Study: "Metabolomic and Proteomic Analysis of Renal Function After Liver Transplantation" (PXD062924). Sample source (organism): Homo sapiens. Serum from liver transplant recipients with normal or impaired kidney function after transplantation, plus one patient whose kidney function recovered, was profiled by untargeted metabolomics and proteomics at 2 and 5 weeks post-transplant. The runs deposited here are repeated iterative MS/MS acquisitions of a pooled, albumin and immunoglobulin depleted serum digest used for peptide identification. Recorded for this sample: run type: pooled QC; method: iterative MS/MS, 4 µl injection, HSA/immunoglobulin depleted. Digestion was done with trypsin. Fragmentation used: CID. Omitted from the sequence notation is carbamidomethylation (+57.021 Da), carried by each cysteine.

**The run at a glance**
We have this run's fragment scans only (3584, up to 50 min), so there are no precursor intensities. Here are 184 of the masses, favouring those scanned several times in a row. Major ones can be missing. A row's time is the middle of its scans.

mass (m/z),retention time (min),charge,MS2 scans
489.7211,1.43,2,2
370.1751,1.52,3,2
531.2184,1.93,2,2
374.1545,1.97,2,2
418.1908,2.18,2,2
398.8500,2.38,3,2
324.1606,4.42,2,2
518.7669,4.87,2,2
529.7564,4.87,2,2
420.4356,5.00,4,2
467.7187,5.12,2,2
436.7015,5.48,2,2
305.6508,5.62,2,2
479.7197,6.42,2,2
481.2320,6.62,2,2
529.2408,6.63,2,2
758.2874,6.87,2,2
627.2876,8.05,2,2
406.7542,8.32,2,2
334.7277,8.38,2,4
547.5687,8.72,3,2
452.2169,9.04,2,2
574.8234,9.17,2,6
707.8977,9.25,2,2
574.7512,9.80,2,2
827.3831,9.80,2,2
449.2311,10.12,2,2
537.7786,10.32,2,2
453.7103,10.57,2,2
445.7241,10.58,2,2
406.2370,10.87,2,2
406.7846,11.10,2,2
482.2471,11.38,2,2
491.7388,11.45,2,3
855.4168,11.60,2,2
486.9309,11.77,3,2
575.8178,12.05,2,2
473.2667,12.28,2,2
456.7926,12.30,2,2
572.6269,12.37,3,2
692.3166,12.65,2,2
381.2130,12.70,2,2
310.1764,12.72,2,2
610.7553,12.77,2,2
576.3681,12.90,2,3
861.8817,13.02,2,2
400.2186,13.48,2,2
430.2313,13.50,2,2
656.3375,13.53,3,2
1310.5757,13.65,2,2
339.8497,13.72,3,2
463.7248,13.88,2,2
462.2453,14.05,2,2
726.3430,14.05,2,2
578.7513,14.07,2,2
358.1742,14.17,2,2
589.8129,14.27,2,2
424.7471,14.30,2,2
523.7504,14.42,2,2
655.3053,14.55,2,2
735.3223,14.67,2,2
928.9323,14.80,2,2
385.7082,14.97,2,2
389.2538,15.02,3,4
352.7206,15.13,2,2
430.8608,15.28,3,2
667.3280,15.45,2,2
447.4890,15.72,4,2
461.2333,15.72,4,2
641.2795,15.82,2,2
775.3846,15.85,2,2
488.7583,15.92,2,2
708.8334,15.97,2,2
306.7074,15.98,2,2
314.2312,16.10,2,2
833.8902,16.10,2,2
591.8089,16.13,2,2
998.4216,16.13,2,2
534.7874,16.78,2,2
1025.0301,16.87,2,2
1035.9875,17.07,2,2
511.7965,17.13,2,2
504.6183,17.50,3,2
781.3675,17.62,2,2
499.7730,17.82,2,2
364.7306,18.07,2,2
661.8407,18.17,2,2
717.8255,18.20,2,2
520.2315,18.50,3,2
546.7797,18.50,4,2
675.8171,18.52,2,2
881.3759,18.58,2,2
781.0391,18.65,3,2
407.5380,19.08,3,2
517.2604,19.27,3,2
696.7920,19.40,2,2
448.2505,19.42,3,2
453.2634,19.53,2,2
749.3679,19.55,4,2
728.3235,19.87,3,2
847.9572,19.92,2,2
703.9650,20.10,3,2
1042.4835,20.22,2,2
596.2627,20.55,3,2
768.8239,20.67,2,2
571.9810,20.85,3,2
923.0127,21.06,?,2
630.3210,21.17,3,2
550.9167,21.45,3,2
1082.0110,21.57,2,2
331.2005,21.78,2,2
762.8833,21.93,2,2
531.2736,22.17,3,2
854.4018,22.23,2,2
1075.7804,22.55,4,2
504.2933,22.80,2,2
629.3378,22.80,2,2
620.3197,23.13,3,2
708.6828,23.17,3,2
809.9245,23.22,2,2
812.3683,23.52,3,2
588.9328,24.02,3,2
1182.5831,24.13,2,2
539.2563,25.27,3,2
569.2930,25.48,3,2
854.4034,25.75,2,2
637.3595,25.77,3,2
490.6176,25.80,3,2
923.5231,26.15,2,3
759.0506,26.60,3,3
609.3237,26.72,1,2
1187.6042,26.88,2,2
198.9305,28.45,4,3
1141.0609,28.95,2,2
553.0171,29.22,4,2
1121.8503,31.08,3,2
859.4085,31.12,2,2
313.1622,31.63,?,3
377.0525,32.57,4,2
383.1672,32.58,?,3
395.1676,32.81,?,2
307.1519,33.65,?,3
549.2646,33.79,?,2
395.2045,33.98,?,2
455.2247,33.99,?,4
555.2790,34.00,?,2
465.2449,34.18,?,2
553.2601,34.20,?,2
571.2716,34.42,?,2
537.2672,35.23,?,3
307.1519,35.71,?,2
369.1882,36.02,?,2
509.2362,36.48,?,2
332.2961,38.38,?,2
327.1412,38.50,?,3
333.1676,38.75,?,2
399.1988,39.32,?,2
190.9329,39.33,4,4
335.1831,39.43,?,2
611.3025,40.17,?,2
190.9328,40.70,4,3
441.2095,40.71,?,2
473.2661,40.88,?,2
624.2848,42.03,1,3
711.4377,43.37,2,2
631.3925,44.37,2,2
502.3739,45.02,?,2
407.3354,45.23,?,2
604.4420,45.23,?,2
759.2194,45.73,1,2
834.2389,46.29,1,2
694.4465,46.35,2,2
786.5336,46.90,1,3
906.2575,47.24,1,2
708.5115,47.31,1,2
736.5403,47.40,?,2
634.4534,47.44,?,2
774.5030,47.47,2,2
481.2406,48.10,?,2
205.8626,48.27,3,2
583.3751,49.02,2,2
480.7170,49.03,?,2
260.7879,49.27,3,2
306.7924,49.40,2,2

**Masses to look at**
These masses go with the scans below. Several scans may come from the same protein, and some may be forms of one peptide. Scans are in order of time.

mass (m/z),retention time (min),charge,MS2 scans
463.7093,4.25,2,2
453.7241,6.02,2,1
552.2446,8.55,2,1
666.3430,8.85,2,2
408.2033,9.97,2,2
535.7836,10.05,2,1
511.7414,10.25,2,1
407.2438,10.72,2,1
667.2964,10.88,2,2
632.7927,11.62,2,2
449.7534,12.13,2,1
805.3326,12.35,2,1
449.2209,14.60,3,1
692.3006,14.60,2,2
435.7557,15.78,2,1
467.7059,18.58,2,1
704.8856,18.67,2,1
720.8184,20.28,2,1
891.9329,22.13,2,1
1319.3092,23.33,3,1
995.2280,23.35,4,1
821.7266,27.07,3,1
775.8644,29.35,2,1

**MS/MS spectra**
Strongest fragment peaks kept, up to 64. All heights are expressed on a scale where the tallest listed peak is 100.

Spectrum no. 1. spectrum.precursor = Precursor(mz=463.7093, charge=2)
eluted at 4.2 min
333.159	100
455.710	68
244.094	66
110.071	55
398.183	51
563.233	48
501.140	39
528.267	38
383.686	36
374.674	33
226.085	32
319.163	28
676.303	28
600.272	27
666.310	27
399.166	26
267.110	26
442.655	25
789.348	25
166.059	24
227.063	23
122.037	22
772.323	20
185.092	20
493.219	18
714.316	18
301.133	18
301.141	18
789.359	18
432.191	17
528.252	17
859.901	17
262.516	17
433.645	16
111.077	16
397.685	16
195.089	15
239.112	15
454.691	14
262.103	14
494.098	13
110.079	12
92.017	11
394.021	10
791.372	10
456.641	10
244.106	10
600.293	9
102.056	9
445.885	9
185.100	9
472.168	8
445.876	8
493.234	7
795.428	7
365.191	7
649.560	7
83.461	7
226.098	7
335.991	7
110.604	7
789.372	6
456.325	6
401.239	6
Best candidate: HGGLYHEN (almost certain, 98%)
From: Complement factor H (CFH, P08603)
Labelled peaks:
y2 +EN: 262.10
y3 +H: 399.17
y7: 789.35
b2 +HG: 195.09
b4 +GL: 365.19
b5 +Y: 528.25
b6 2+ +H: 333.16
b7 2+ +E: 397.69
y2-H2O: 244.09
y6-H2O: 714.32
y7-NH3: 772.32
E immonium: 102.06
H immonium: 110.07

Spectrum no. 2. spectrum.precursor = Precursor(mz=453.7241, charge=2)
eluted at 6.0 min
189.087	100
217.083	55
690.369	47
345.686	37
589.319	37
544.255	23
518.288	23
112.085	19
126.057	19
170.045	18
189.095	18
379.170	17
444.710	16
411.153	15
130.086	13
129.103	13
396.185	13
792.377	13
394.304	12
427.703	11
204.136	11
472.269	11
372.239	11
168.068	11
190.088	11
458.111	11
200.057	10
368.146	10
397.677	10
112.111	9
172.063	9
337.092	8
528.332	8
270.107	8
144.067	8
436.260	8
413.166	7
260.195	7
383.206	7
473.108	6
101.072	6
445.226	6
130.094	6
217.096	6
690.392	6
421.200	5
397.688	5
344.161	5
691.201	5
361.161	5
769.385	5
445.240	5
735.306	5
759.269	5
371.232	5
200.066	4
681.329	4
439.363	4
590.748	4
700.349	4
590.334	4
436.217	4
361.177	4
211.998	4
Best candidate: SETAEELK (highly likely, 90%)
From: Apolipoprotein L1 (APOL1, O14791)
Labelled peaks:
y2 +LK: 260.20
y4 +EE: 518.29
y5 +A: 589.32
y6 +T: 690.37
y6 2+: 345.69
b2 +SE: 217.08
y1-H2O: 129.10
y1-NH3: 130.09
y3-H2O: 371.23
a2: 189.09
precursor-H2O 2+: 444.71

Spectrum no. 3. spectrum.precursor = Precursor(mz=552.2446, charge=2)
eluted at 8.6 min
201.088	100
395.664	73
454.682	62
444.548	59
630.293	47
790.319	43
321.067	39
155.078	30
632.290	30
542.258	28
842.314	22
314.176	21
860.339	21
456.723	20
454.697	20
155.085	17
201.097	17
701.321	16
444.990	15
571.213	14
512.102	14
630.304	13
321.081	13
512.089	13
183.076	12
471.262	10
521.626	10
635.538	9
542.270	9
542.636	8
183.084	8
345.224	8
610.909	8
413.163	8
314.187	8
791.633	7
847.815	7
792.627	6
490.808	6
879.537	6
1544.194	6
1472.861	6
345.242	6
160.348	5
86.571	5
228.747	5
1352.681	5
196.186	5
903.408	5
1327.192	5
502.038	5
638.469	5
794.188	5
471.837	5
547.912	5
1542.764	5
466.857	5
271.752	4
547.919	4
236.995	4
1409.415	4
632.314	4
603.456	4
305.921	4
Best candidate: EALCCPEPK (highly likely, 90%)
From: C4b-binding protein alpha chain (C4BPA, P04003)
Labelled peaks:
y5: 630.29
y6 +C: 790.32
y6 2+: 395.66
y7 +L: 903.41
b2 +EA: 201.09
b3 +L: 314.18
b7: 860.34
b2-H2O: 183.08
b7-H2O: 842.31

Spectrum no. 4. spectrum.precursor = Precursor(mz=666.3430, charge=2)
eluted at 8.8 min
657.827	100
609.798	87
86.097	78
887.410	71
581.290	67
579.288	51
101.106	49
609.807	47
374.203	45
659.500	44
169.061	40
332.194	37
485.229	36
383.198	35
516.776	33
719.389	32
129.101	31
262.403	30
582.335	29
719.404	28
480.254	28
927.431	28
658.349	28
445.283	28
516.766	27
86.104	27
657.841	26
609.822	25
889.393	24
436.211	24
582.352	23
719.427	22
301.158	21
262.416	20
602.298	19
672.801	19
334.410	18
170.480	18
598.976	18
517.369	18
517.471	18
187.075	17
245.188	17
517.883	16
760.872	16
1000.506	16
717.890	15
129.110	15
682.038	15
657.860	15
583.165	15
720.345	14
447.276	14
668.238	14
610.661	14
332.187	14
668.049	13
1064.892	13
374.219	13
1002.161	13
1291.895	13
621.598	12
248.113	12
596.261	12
Best candidate: IGEGQQHHLGGAK (almost certain, 99%)
From: Fibrinogen gamma chain (FGG, P02679)
Labelled peaks:
y4: 332.19
y5 +L: 445.28
y6 +H: 582.34
y7 +H: 719.39
y10 2+ +GQQ: 516.77
y11 2+ +E: 581.29
y12 2+ +G: 609.80
b5: 485.23
b8 +QHH: 887.41
b9 +L: 1000.51
y1-H2O: 129.10
b6-NH3: 596.26
precursor-NH3 2+: 657.83
L/I immonium: 86.10
K immonium: 101.11

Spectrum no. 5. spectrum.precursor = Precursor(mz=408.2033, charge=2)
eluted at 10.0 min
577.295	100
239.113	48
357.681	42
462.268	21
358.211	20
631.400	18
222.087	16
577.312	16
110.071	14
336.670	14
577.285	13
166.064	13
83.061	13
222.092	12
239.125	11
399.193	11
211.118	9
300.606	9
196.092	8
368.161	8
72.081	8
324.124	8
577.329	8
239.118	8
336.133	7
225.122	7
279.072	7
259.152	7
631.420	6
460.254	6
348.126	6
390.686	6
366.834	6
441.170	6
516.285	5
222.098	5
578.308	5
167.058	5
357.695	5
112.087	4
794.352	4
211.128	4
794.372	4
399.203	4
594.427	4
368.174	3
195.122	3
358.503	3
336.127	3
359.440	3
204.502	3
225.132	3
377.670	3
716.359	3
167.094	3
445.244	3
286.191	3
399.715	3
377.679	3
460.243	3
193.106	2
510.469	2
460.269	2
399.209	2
Best candidate: THDSSIR (highly likely, 90%)
From: Fibrinogen gamma chain (FGG, P02679)
Labelled peaks:
y4: 462.27
y5 +D: 577.30
y6 2+ +H: 357.68
b2 +TH: 239.11
b4 +DS: 441.17
y3-NH3: 358.21
y4-NH3: 445.24
b3-H2O: 336.13
a2: 211.12
precursor-H2O 2+: 399.20
H immonium: 110.07
R-NH3 immonium: 112.09

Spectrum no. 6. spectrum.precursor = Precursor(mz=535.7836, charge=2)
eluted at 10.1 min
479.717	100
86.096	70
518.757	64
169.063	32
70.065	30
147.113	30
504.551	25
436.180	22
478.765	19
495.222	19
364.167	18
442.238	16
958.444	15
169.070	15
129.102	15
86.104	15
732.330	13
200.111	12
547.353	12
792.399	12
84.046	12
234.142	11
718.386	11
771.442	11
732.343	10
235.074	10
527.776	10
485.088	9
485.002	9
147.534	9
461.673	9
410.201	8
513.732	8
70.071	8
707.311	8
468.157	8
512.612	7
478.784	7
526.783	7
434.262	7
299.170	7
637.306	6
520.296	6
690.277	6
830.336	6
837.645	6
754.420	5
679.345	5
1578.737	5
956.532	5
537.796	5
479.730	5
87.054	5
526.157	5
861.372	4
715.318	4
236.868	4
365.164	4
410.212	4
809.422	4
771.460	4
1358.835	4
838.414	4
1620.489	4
Best candidate: NGQSHISLSK (almost certain, 99%)
From: Complement C4-B (C4B, P0C0L5) (or a close relative)
Labelled peaks:
y1 +K: 147.11
y2 +S: 234.14
y4 +SL: 434.26
y5 +I: 547.35
y7 +SH: 771.44
y9 +GQ: 956.53
y9 2+: 478.77
b6: 637.31
y1-H2O: 129.10
y7-NH3: 754.42
b7-NH3: 707.31
b8-H2O 2+: 410.21
a1: 87.05
precursor-H2O 2+: 526.78
Q-NH3 immonium: 84.05
L/I immonium: 86.10

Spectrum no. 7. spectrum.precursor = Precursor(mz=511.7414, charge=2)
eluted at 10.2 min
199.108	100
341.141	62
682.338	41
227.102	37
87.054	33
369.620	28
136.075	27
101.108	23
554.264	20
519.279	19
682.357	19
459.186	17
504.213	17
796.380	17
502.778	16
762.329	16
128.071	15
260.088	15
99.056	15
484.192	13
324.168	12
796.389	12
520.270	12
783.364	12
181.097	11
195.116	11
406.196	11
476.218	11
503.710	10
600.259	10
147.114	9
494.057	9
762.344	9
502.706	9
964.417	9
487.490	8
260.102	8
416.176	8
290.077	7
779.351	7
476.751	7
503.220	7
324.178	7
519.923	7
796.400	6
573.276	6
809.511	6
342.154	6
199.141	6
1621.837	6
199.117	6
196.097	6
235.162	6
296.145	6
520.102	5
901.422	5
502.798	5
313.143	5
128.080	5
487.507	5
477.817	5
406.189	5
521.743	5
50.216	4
Best candidate: (+26.02)-EANYIGSDK (highly likely, 90%)
From: Serum amyloid A-1 protein (SAA1, P0DJI8) (or a close relative)
Labelled peaks:
y1 +K: 147.11
y4 +GSD: 406.20
y5 +I: 519.28
y6 +Y: 682.34
y7 +N: 796.38
b2 +(+26.02)-EA: 227.10
b3 +N: 341.14
b4 +Y: 504.21
y7-NH3: 779.35
b5-NH3: 600.26
a1: 128.07
a2: 199.11
a4: 476.22
precursor-NH3 2+: 503.22
internal GSD: 260.09
N immonium: 87.05
K immonium: 101.11
Y immonium: 136.08

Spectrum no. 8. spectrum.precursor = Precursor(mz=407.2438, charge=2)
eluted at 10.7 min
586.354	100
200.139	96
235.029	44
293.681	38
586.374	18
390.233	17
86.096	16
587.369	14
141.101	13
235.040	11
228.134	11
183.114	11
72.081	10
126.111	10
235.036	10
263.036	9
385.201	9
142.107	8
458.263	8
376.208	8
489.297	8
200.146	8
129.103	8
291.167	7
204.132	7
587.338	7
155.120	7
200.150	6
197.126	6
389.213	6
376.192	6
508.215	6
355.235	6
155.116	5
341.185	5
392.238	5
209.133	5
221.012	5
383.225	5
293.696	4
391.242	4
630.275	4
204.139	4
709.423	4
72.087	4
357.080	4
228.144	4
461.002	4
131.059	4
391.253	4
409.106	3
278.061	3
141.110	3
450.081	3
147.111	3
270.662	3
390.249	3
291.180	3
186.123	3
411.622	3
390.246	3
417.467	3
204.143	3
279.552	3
Best candidate: NIPVVSGK (almost certain, 99%)
From: Fibrinogen beta chain (FGB, P02675)
Labelled peaks:
y1 +K: 147.11
y2 +G: 204.13
y3 +S: 291.17
y4 +V: 390.23
y5 +V: 489.30
y6 +P: 586.35
y6 2+: 293.68
b2 +NI: 228.13
y1-H2O: 129.10
y2-H2O: 186.12
a2: 200.14
internal PV: 197.13
internal PVVS: 383.23
V immonium: 72.08
L/I immonium: 86.10

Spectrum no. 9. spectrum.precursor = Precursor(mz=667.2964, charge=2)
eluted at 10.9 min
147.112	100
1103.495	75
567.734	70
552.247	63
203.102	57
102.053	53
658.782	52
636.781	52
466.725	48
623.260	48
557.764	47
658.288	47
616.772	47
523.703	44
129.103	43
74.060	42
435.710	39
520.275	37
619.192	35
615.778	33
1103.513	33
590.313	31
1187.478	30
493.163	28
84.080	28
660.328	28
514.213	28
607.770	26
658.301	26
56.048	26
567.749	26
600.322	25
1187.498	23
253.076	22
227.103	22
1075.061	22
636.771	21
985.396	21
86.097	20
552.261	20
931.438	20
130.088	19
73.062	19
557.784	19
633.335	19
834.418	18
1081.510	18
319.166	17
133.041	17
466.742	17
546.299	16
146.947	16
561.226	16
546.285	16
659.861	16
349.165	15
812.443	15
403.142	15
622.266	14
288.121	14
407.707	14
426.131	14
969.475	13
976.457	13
Best candidate: unidentified

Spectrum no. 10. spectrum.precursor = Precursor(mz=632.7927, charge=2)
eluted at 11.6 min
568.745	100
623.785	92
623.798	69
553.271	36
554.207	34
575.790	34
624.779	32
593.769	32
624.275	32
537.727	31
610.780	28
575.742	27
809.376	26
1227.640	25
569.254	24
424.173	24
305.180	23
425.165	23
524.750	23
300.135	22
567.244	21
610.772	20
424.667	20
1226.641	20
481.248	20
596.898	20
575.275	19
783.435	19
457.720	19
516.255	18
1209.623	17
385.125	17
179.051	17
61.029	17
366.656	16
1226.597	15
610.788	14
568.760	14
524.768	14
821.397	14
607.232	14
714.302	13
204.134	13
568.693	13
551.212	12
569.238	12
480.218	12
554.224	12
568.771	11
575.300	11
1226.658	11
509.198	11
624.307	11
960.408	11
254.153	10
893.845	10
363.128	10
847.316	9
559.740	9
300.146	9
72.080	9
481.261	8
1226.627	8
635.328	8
Best candidate: DTVQIHDITGK + a calcium ion in place of two protons (+37.947 Da) (site open) (highly likely, 90%)
From: Fibrinogen gamma chain (FGG, P02679)
Labelled peaks:
y2 +GK: 204.13
y3 +T: 305.18
y7: 821.40
y9 2+ +VQ: 524.75
y10 2+ +T: 575.28
b7: 847.32
b7 2+: 424.17
b8 +I: 960.41
b10 2+ +TG: 559.74
y5-NH3: 554.21
y9-NH3 2+: 516.26
precursor-H2O 2+: 623.79
precursor-NH3 2+: 624.28
V immonium: 72.08
precursor-NH3 2+ isotope: 624.78

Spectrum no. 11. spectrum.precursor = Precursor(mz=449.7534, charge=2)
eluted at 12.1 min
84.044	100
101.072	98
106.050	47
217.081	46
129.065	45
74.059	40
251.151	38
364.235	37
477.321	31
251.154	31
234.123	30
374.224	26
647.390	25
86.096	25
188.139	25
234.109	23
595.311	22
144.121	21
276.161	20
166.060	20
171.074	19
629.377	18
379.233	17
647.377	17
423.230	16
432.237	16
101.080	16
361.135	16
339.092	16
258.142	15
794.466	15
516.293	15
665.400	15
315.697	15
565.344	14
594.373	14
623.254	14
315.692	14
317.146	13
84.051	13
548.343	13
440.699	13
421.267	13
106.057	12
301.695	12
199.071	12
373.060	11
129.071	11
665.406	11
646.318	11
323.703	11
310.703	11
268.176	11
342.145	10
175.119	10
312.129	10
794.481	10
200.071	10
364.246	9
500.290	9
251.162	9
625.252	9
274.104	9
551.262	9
Best candidate: IHLISTQS (almost certain, 98%)
From: Fibrinogen gamma chain (FGG, P02679)
Labelled peaks:
y1 +S: 106.05
y2 +Q: 234.11
b2 +IH: 251.15
b3 +L: 364.24
b4 +I: 477.32
b6 +ST: 665.40
y2-NH3: 217.08
y3-H2O: 317.15
b6-H2O: 647.39
T immonium: 74.06
Q-NH3 immonium: 84.04
L/I immonium: 86.10
Q immonium: 101.07

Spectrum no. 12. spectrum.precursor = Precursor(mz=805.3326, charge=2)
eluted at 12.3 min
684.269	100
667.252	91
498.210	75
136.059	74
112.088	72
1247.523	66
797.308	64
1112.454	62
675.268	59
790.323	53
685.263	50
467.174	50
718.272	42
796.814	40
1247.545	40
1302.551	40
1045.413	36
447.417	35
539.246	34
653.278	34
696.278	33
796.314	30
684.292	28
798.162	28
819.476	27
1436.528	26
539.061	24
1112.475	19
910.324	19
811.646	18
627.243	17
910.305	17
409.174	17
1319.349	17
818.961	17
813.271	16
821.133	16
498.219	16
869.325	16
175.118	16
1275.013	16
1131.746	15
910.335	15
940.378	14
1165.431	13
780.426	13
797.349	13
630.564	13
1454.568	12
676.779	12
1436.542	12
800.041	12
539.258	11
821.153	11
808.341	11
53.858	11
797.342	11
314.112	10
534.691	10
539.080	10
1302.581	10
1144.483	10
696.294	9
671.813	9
Best candidate: LESDVSAQMEYCR and a sodium ion in place of a proton (+21.982 Da), position not fixed by the fragments (about even, 40%)
From: Fibrinogen beta chain (FGB, P02675), if the peptide is right
Labelled peaks:
y1 +R: 175.12
y3 +YC: 498.21
y4 +E: 627.24
b4: 467.17
b6 +VS: 653.28
b10: 1112.45
y6-NH3: 869.33
y7-NH3: 940.38
precursor-H2O 2+: 796.31
precursor-NH3 2+: 796.81
R-NH3 immonium: 112.09

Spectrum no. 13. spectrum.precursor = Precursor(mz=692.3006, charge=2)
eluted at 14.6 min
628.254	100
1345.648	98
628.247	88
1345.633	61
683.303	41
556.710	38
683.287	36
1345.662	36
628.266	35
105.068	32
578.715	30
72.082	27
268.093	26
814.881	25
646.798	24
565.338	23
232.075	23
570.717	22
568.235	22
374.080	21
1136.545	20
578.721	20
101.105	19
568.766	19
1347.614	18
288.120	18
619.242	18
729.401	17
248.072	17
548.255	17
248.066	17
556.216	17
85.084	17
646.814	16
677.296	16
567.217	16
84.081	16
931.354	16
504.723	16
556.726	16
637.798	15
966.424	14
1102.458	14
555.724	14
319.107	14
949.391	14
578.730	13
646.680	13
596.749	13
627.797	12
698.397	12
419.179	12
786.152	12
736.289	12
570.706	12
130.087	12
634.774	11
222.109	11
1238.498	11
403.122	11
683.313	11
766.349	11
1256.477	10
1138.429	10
Best candidate: no confident match

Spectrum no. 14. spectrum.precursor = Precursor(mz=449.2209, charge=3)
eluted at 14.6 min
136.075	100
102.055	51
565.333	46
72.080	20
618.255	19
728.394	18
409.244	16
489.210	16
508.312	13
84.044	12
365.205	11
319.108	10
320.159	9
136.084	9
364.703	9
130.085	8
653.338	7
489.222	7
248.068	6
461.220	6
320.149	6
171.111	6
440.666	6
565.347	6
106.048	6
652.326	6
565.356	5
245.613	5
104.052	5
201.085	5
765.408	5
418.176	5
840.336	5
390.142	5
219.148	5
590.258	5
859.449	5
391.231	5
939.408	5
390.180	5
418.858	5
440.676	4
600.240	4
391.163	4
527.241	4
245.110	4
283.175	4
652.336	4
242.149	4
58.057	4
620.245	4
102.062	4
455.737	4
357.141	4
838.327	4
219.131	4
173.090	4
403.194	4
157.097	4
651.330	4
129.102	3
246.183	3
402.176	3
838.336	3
Best candidate: SCAVAEYGVYVK (almost certain, 99%)
From: Haptoglobin (HP, P00738) (or a close relative)
Labelled peaks:
y2 +VK: 246.18
y3 +Y: 409.24
y4 +V: 508.31
y5 +G: 565.33
y5 2+: 283.18
y6 +Y: 728.39
y6 2+: 364.70
b2 +SC: 248.07
b3 +A: 319.11
b4 +V: 418.18
b5 +A: 489.21
b6 +E: 618.26
b8 +YG: 838.34
y1-H2O: 129.10
y1-NH3: 130.09
y3-H2O: 391.23
y8-H2O 2+: 455.74
b6-H2O: 600.24
a4: 390.18
a5: 461.22
a6: 590.26
internal GV: 157.10
internal AV: 171.11
internal AE-CO: 173.09
internal AE: 201.09
internal AVA: 242.15
internal YGV: 320.16
V immonium: 72.08
E-H2O immonium: 84.04
E immonium: 102.06
Y immonium: 136.08

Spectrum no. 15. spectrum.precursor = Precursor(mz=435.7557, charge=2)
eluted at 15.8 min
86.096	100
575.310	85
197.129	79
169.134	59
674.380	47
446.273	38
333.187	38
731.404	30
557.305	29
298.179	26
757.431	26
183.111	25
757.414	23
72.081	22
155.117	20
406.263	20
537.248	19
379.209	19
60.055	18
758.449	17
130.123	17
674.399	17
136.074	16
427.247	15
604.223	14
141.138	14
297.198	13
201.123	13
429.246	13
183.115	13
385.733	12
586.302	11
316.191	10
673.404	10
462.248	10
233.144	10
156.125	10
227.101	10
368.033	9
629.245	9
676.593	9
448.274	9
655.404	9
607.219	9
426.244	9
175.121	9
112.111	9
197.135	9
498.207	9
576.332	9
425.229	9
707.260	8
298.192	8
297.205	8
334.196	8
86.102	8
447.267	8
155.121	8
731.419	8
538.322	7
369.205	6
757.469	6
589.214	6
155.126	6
Best candidate: (+26.02)-IGVELTGR (highly likely, 85%)
From: Apolipoprotein B-100 (APOB, P04114)
Labelled peaks:
y1 +R: 175.12
y3 +TG: 333.19
y4 +L: 446.27
y5 +E: 575.31
y6 +V: 674.38
y7 +G: 731.40
b2 +(+26.02)-IG: 197.13
b5 +VEL: 538.32
y4-NH3: 429.25
y5-H2O: 557.31
a1: 112.11
a2: 169.13
precursor-NH3 2+: 427.25
V immonium: 72.08
L/I immonium: 86.10

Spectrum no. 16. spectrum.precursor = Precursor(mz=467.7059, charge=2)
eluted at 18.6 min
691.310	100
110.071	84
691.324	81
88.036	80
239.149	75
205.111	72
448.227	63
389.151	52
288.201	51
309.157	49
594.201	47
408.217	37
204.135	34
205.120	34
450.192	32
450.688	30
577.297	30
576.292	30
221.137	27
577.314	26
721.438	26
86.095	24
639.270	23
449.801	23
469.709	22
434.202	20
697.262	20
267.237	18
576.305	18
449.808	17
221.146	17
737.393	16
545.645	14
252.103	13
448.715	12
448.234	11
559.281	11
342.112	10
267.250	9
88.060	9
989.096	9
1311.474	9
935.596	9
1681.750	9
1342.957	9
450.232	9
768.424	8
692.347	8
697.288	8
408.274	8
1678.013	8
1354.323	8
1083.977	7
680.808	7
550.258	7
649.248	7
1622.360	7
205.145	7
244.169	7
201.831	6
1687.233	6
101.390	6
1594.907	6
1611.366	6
Best candidate: DQDQCIR (more likely than not, 70%)
From: Haptoglobin (HP, P00738), if the peptide is right
Labelled peaks:
y2 +IR: 288.20
y3 +C: 448.23
y4 +Q: 576.29
y5 +D: 691.32
L/I immonium: 86.10

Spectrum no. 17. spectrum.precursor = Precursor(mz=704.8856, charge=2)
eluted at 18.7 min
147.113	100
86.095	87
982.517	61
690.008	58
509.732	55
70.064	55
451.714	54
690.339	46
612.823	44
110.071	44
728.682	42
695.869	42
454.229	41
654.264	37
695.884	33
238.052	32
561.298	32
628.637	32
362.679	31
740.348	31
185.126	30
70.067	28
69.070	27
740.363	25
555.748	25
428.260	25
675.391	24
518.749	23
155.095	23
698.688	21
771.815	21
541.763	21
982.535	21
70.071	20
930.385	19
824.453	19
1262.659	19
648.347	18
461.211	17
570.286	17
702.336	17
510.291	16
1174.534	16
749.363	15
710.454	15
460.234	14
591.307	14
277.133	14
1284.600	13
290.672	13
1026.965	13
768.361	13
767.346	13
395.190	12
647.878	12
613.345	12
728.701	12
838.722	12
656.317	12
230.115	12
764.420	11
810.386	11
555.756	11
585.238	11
Best candidate: no confident match

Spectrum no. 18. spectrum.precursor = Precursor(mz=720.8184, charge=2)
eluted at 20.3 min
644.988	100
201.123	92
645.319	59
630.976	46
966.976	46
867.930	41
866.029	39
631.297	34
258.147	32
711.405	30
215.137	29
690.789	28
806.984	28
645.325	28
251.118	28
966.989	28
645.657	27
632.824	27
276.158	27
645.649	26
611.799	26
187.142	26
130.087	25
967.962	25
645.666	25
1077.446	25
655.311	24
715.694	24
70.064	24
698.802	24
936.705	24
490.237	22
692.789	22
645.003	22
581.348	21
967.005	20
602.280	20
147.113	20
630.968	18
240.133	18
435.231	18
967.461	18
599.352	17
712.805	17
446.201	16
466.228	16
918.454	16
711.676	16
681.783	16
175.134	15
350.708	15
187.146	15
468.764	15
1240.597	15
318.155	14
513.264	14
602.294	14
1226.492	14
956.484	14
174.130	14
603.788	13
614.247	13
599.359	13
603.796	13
Best candidate: not identified

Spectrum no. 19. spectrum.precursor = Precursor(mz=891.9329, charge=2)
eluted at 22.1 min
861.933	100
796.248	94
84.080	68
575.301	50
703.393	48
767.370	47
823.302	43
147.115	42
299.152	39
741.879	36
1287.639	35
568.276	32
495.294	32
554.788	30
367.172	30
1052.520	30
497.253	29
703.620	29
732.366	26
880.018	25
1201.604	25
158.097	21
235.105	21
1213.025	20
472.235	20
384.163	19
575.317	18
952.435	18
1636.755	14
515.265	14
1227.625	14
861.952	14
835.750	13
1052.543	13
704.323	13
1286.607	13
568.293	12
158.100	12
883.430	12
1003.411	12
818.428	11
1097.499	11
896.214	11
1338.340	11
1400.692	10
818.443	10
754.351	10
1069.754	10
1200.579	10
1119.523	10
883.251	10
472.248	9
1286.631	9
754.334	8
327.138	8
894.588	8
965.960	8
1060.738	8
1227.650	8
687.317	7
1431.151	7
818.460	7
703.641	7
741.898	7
Best candidate: (+26.02)-NWGLSFYADKPETTK (highly likely, 85%)
From: Alpha-1-acid glycoprotein 2 (ORM2, P19652)
Labelled peaks:
y1 +K: 147.12
y5: 575.30
y6 +K: 703.39
y7 +D: 818.43
y9 +YA: 1052.52
y11 +SF: 1286.63
b3 +(+26.02)-NWG: 384.16
b4 +L: 497.25
b14: 1636.76
b11-H2O: 1287.64
a2: 299.15
precursor-NH3 2+: 883.43
K-NH3 immonium: 84.08

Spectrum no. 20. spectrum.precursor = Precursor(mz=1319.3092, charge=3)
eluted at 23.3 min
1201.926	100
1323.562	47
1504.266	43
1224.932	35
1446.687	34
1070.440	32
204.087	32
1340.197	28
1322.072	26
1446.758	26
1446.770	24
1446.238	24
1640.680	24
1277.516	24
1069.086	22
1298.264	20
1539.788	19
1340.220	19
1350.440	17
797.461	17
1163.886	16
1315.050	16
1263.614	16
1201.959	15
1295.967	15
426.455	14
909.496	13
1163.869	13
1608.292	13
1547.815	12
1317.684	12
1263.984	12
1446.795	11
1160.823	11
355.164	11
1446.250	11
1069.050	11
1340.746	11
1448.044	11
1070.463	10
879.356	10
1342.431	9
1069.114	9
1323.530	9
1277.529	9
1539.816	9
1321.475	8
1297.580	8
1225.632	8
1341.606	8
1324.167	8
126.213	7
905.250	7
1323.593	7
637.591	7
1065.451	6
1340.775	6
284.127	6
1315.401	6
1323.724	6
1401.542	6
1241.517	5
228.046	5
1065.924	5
Best candidate: APDAGGCLHADPDLGVLCPTGCQLQEALLQQERPIR (about even, 60%)
From: Fibrinogen beta chain (FGB, P02675), if the peptide is right
Labelled peaks:
y13 2+: 797.46
y18 2+: 1069.05
y23 2+: 1340.20
y25 2+ +PD: 1446.25
b3 +APD: 284.13
b4 +A: 355.16
b11: 1065.45
b13 +PD: 1277.52
y7-NH3: 909.50
y25 2+ isotope: 1446.76

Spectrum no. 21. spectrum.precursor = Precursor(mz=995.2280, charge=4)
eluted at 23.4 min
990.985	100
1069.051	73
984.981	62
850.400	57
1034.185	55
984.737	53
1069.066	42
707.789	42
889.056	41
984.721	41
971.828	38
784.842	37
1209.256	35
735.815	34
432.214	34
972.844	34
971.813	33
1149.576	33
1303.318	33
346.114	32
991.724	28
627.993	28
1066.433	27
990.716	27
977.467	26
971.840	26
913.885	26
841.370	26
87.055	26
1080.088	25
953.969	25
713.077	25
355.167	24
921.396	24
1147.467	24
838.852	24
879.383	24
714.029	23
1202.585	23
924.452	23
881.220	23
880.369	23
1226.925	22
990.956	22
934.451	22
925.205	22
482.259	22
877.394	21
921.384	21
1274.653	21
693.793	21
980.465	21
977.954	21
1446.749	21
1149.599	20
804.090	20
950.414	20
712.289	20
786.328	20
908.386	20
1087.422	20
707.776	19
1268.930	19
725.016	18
Best candidate: APDAGGCLHADPDLGVLCPTGCQLQEALLQQERPIR with a sodium ion in place of a proton (+21.982 Da) (unlocalised) (about even, 40%)
From: Fibrinogen beta chain (FGB, P02675), if the peptide is right
Labelled peaks:
y15 3+: 627.99
y18 2+ +PTG: 1069.07
y20 3+ +LC: 804.09
y33 4+: 924.45
y35 4+ +PD: 977.47
b4: 355.17
b9: 879.38
b10 +A: 950.41
b11 +D(+21.98): 1087.42
b16 2+: 784.84
b17 2+ +L: 841.37
b18 2+ +C: 921.40
y22-H2O 2+: 1274.65
precursor-H2O 4+: 990.72
precursor-NH3 4+: 990.99
internal HAD(+21.98): 346.11
internal PDLGV: 482.26

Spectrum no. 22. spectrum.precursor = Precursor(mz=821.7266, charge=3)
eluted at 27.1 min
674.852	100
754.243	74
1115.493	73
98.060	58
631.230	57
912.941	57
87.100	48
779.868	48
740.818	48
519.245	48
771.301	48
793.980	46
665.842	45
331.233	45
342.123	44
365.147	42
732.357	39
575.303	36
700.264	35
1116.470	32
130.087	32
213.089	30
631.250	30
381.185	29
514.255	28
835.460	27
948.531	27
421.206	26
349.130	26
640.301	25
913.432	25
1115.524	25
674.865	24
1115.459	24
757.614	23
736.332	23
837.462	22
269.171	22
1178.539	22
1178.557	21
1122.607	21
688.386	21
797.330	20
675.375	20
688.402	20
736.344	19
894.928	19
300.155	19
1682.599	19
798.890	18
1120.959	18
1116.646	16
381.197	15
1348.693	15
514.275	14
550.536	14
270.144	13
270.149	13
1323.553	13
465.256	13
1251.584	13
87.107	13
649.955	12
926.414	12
Best candidate: PLGDWAAGTMDPESSIFIEDAIK (highly likely, 90%)
From: Apolipoprotein L1 (APOL1, O14791)
Labelled peaks:
y3 +AIK: 331.23
y5 +ED: 575.30
y6 +I: 688.39
y7 +F: 835.46
y8 +I: 948.53
y10 +SS: 1122.61
y12 +PE: 1348.69
y12 2+: 674.85
y13 2+ +D: 732.36
b6: 640.30
b11: 1115.49
y1-NH3: 130.09
y12-H2O 2+: 665.84
b13-H2O: 1323.55
internal DAI: 300.16

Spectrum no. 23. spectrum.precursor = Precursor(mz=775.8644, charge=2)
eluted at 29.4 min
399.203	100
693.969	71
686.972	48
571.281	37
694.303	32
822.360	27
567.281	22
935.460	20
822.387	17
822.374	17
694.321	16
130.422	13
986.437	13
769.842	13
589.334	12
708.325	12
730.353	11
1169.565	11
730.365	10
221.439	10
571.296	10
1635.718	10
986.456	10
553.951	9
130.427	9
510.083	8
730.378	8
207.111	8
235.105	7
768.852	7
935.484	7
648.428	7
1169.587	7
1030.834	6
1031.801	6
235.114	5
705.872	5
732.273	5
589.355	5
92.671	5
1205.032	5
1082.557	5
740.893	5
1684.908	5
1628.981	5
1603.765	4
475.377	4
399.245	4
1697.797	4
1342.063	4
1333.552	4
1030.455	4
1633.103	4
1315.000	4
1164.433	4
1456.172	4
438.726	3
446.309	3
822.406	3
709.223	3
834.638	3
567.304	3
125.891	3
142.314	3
Best candidate: SFFSFLGEAFDGAR (highly likely, 90%)
From: Serum amyloid A-1 protein (SAA1, P0DJI8) (or a close relative)
Labelled peaks:
y8: 822.37
y9 +L: 935.46
y11 +SF: 1169.57
b2 +SF: 235.11
b9: 986.46
a2: 207.11

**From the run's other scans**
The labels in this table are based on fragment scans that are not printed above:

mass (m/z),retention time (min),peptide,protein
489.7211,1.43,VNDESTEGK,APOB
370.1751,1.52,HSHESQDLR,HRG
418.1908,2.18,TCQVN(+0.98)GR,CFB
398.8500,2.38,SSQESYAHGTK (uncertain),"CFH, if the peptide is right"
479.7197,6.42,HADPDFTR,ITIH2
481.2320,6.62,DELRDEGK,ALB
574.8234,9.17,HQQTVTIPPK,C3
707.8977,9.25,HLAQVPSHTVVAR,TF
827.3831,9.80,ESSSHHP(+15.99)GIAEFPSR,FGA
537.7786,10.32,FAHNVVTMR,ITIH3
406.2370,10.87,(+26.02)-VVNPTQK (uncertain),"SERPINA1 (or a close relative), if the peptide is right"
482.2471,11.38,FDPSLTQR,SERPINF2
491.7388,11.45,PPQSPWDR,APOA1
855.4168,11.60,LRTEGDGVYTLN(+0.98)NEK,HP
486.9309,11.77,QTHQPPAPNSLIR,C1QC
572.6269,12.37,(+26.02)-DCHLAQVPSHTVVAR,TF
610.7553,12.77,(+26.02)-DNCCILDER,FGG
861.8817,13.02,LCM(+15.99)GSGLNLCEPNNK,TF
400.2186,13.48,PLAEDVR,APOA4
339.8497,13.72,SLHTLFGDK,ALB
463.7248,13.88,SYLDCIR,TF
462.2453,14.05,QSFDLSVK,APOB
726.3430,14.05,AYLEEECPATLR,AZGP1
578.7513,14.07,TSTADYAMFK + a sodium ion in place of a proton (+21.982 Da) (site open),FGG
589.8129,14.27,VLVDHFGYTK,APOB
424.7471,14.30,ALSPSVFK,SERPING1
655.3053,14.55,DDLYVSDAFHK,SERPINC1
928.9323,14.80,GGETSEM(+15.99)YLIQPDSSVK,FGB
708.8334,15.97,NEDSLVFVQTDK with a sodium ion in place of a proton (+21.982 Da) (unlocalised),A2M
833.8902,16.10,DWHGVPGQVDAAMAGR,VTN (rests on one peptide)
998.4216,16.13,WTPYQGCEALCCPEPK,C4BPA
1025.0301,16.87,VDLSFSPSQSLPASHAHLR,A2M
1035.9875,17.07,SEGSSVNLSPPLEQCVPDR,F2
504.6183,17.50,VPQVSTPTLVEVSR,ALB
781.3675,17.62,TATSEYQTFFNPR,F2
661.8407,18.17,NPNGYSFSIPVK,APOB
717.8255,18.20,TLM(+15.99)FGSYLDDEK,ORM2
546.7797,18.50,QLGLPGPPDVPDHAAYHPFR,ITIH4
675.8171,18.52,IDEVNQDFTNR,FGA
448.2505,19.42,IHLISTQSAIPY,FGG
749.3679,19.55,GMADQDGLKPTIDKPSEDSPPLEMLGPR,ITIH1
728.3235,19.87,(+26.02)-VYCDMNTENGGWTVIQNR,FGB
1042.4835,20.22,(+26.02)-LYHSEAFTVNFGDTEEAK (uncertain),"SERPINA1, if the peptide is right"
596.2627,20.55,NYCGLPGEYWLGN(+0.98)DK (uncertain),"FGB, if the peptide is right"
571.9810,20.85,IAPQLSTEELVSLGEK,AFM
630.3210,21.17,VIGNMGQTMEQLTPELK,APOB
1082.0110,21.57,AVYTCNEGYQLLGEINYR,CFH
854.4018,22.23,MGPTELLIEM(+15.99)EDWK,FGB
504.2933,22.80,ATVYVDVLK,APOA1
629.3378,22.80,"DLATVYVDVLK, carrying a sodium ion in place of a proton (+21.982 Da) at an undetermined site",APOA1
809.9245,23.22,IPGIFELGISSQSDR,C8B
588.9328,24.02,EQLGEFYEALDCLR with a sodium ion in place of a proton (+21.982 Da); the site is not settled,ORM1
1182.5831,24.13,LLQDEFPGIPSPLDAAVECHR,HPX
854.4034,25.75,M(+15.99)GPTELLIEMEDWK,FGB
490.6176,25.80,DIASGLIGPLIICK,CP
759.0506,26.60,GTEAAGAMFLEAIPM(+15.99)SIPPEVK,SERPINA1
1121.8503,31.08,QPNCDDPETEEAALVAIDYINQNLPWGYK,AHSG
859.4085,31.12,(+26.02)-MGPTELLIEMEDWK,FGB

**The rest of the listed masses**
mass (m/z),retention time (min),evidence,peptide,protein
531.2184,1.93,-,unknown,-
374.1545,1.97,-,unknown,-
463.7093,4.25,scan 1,HGGLYHEN,CFH
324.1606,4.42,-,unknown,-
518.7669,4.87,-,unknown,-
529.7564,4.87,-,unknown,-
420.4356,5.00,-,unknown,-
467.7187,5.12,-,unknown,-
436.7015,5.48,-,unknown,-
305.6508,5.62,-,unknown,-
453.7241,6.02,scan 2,SETAEELK,APOL1
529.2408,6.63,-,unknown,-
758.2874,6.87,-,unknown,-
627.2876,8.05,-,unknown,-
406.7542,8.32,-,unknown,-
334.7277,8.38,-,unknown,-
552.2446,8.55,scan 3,EALCCPEPK,C4BPA
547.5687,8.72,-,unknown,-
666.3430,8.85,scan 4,IGEGQQHHLGGAK,FGG
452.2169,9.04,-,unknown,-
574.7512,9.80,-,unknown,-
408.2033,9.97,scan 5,THDSSIR,FGG
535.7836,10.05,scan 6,NGQSHISLSK,C4B (or a close relative)
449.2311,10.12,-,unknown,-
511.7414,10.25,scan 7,(+26.02)-EANYIGSDK,SAA1 (or a close relative)
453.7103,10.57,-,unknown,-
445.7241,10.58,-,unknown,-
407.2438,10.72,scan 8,NIPVVSGK,FGB
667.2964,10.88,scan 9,unknown,-
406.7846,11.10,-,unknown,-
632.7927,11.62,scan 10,"DTVQIHDITGK and a calcium ion in place of two protons (+37.947 Da), position not fixed by the fragments",FGG
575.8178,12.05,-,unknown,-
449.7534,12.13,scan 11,IHLISTQS,FGG
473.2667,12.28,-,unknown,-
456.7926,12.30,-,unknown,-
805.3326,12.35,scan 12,"LESDVSAQMEYCR, carrying a sodium ion in place of a proton (+21.982 Da) at an undetermined site (only a guess)","FGB, if the peptide is right"
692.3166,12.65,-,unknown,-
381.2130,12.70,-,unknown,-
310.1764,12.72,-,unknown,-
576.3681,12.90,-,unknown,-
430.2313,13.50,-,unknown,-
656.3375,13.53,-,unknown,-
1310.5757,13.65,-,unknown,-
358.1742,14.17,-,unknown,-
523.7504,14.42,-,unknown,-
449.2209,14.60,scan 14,SCAVAEYGVYVK,HP (or a close relative)
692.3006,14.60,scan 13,unknown,-
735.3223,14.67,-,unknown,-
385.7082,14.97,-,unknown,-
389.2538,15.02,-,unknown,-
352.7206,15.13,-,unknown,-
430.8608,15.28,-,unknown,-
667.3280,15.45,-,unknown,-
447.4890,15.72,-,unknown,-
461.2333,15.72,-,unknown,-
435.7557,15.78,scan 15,(+26.02)-IGVELTGR,APOB
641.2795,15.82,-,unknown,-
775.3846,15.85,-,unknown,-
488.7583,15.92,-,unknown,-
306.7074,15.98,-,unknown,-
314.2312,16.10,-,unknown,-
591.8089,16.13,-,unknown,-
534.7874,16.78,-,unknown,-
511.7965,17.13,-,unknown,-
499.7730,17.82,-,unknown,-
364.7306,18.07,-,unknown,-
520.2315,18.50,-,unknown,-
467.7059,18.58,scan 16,DQDQCIR (uncertain),"HP, if the peptide is right"
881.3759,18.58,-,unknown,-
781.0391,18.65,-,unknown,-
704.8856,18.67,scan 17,unknown,-
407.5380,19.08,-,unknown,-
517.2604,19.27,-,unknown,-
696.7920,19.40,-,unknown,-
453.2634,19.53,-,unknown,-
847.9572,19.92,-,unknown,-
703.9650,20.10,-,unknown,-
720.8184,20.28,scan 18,unknown,-
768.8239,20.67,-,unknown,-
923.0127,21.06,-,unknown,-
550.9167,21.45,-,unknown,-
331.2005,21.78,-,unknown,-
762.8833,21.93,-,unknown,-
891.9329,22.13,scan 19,(+26.02)-NWGLSFYADKPETTK,ORM2
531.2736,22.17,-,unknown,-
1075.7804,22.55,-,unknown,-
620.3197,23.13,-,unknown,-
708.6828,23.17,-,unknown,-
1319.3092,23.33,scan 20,APDAGGCLHADPDLGVLCPTGCQLQEALLQQERPIR (uncertain),"FGB, if the peptide is right"
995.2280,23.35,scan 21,APDAGGCLHADPDLGVLCPTGCQLQEALLQQERPIR with a sodium ion in place of a proton (+21.982 Da) (unlocalised) (only a guess),"FGB, if the peptide is right"
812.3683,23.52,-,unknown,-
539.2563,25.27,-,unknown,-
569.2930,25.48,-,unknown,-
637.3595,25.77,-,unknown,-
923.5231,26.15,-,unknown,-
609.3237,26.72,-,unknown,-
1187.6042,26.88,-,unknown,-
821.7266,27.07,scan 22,PLGDWAAGTMDPESSIFIEDAIK,APOL1
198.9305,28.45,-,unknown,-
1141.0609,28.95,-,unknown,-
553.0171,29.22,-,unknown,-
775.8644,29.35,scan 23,SFFSFLGEAFDGAR,SAA1 (or a close relative)
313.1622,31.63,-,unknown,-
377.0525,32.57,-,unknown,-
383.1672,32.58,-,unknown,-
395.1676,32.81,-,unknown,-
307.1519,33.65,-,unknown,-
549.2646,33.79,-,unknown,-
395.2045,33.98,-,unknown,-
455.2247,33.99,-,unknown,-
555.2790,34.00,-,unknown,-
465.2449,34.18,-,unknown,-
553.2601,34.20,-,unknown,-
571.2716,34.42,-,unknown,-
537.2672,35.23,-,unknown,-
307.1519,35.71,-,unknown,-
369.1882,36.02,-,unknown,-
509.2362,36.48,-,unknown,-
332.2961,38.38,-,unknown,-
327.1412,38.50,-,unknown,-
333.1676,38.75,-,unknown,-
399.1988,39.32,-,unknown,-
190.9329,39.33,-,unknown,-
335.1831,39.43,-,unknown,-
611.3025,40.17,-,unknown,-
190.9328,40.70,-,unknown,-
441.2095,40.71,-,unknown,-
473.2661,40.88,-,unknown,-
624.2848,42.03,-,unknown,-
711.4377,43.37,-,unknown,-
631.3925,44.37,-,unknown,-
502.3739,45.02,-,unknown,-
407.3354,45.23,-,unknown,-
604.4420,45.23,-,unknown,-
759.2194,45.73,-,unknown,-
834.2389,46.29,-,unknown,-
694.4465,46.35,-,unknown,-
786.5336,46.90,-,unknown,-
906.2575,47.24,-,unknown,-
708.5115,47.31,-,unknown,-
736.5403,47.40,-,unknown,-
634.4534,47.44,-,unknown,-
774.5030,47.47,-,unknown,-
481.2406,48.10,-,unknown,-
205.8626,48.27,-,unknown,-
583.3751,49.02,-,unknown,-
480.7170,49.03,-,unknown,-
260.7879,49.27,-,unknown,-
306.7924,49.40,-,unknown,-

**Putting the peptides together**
- Scans 2 and 22: 2 peptides of Apolipoprotein L1 (APOL1, O14791). These scans cover residues 51-73 and 365-372 of its 398 residues.
- Scans 4, 5, 10 and 11: 4 peptides of Fibrinogen gamma chain (FGG, P02679). These scans cover residues 128-134, 167-177, 259-266 and 420-432 of its 453 residues.
- Scans 7 and 23: 2 peptides of Serum amyloid A-1 protein (SAA1, P0DJI8). These scans cover residues 20-33 and 44-52 of its 122 residues. Each could also come from a close relative.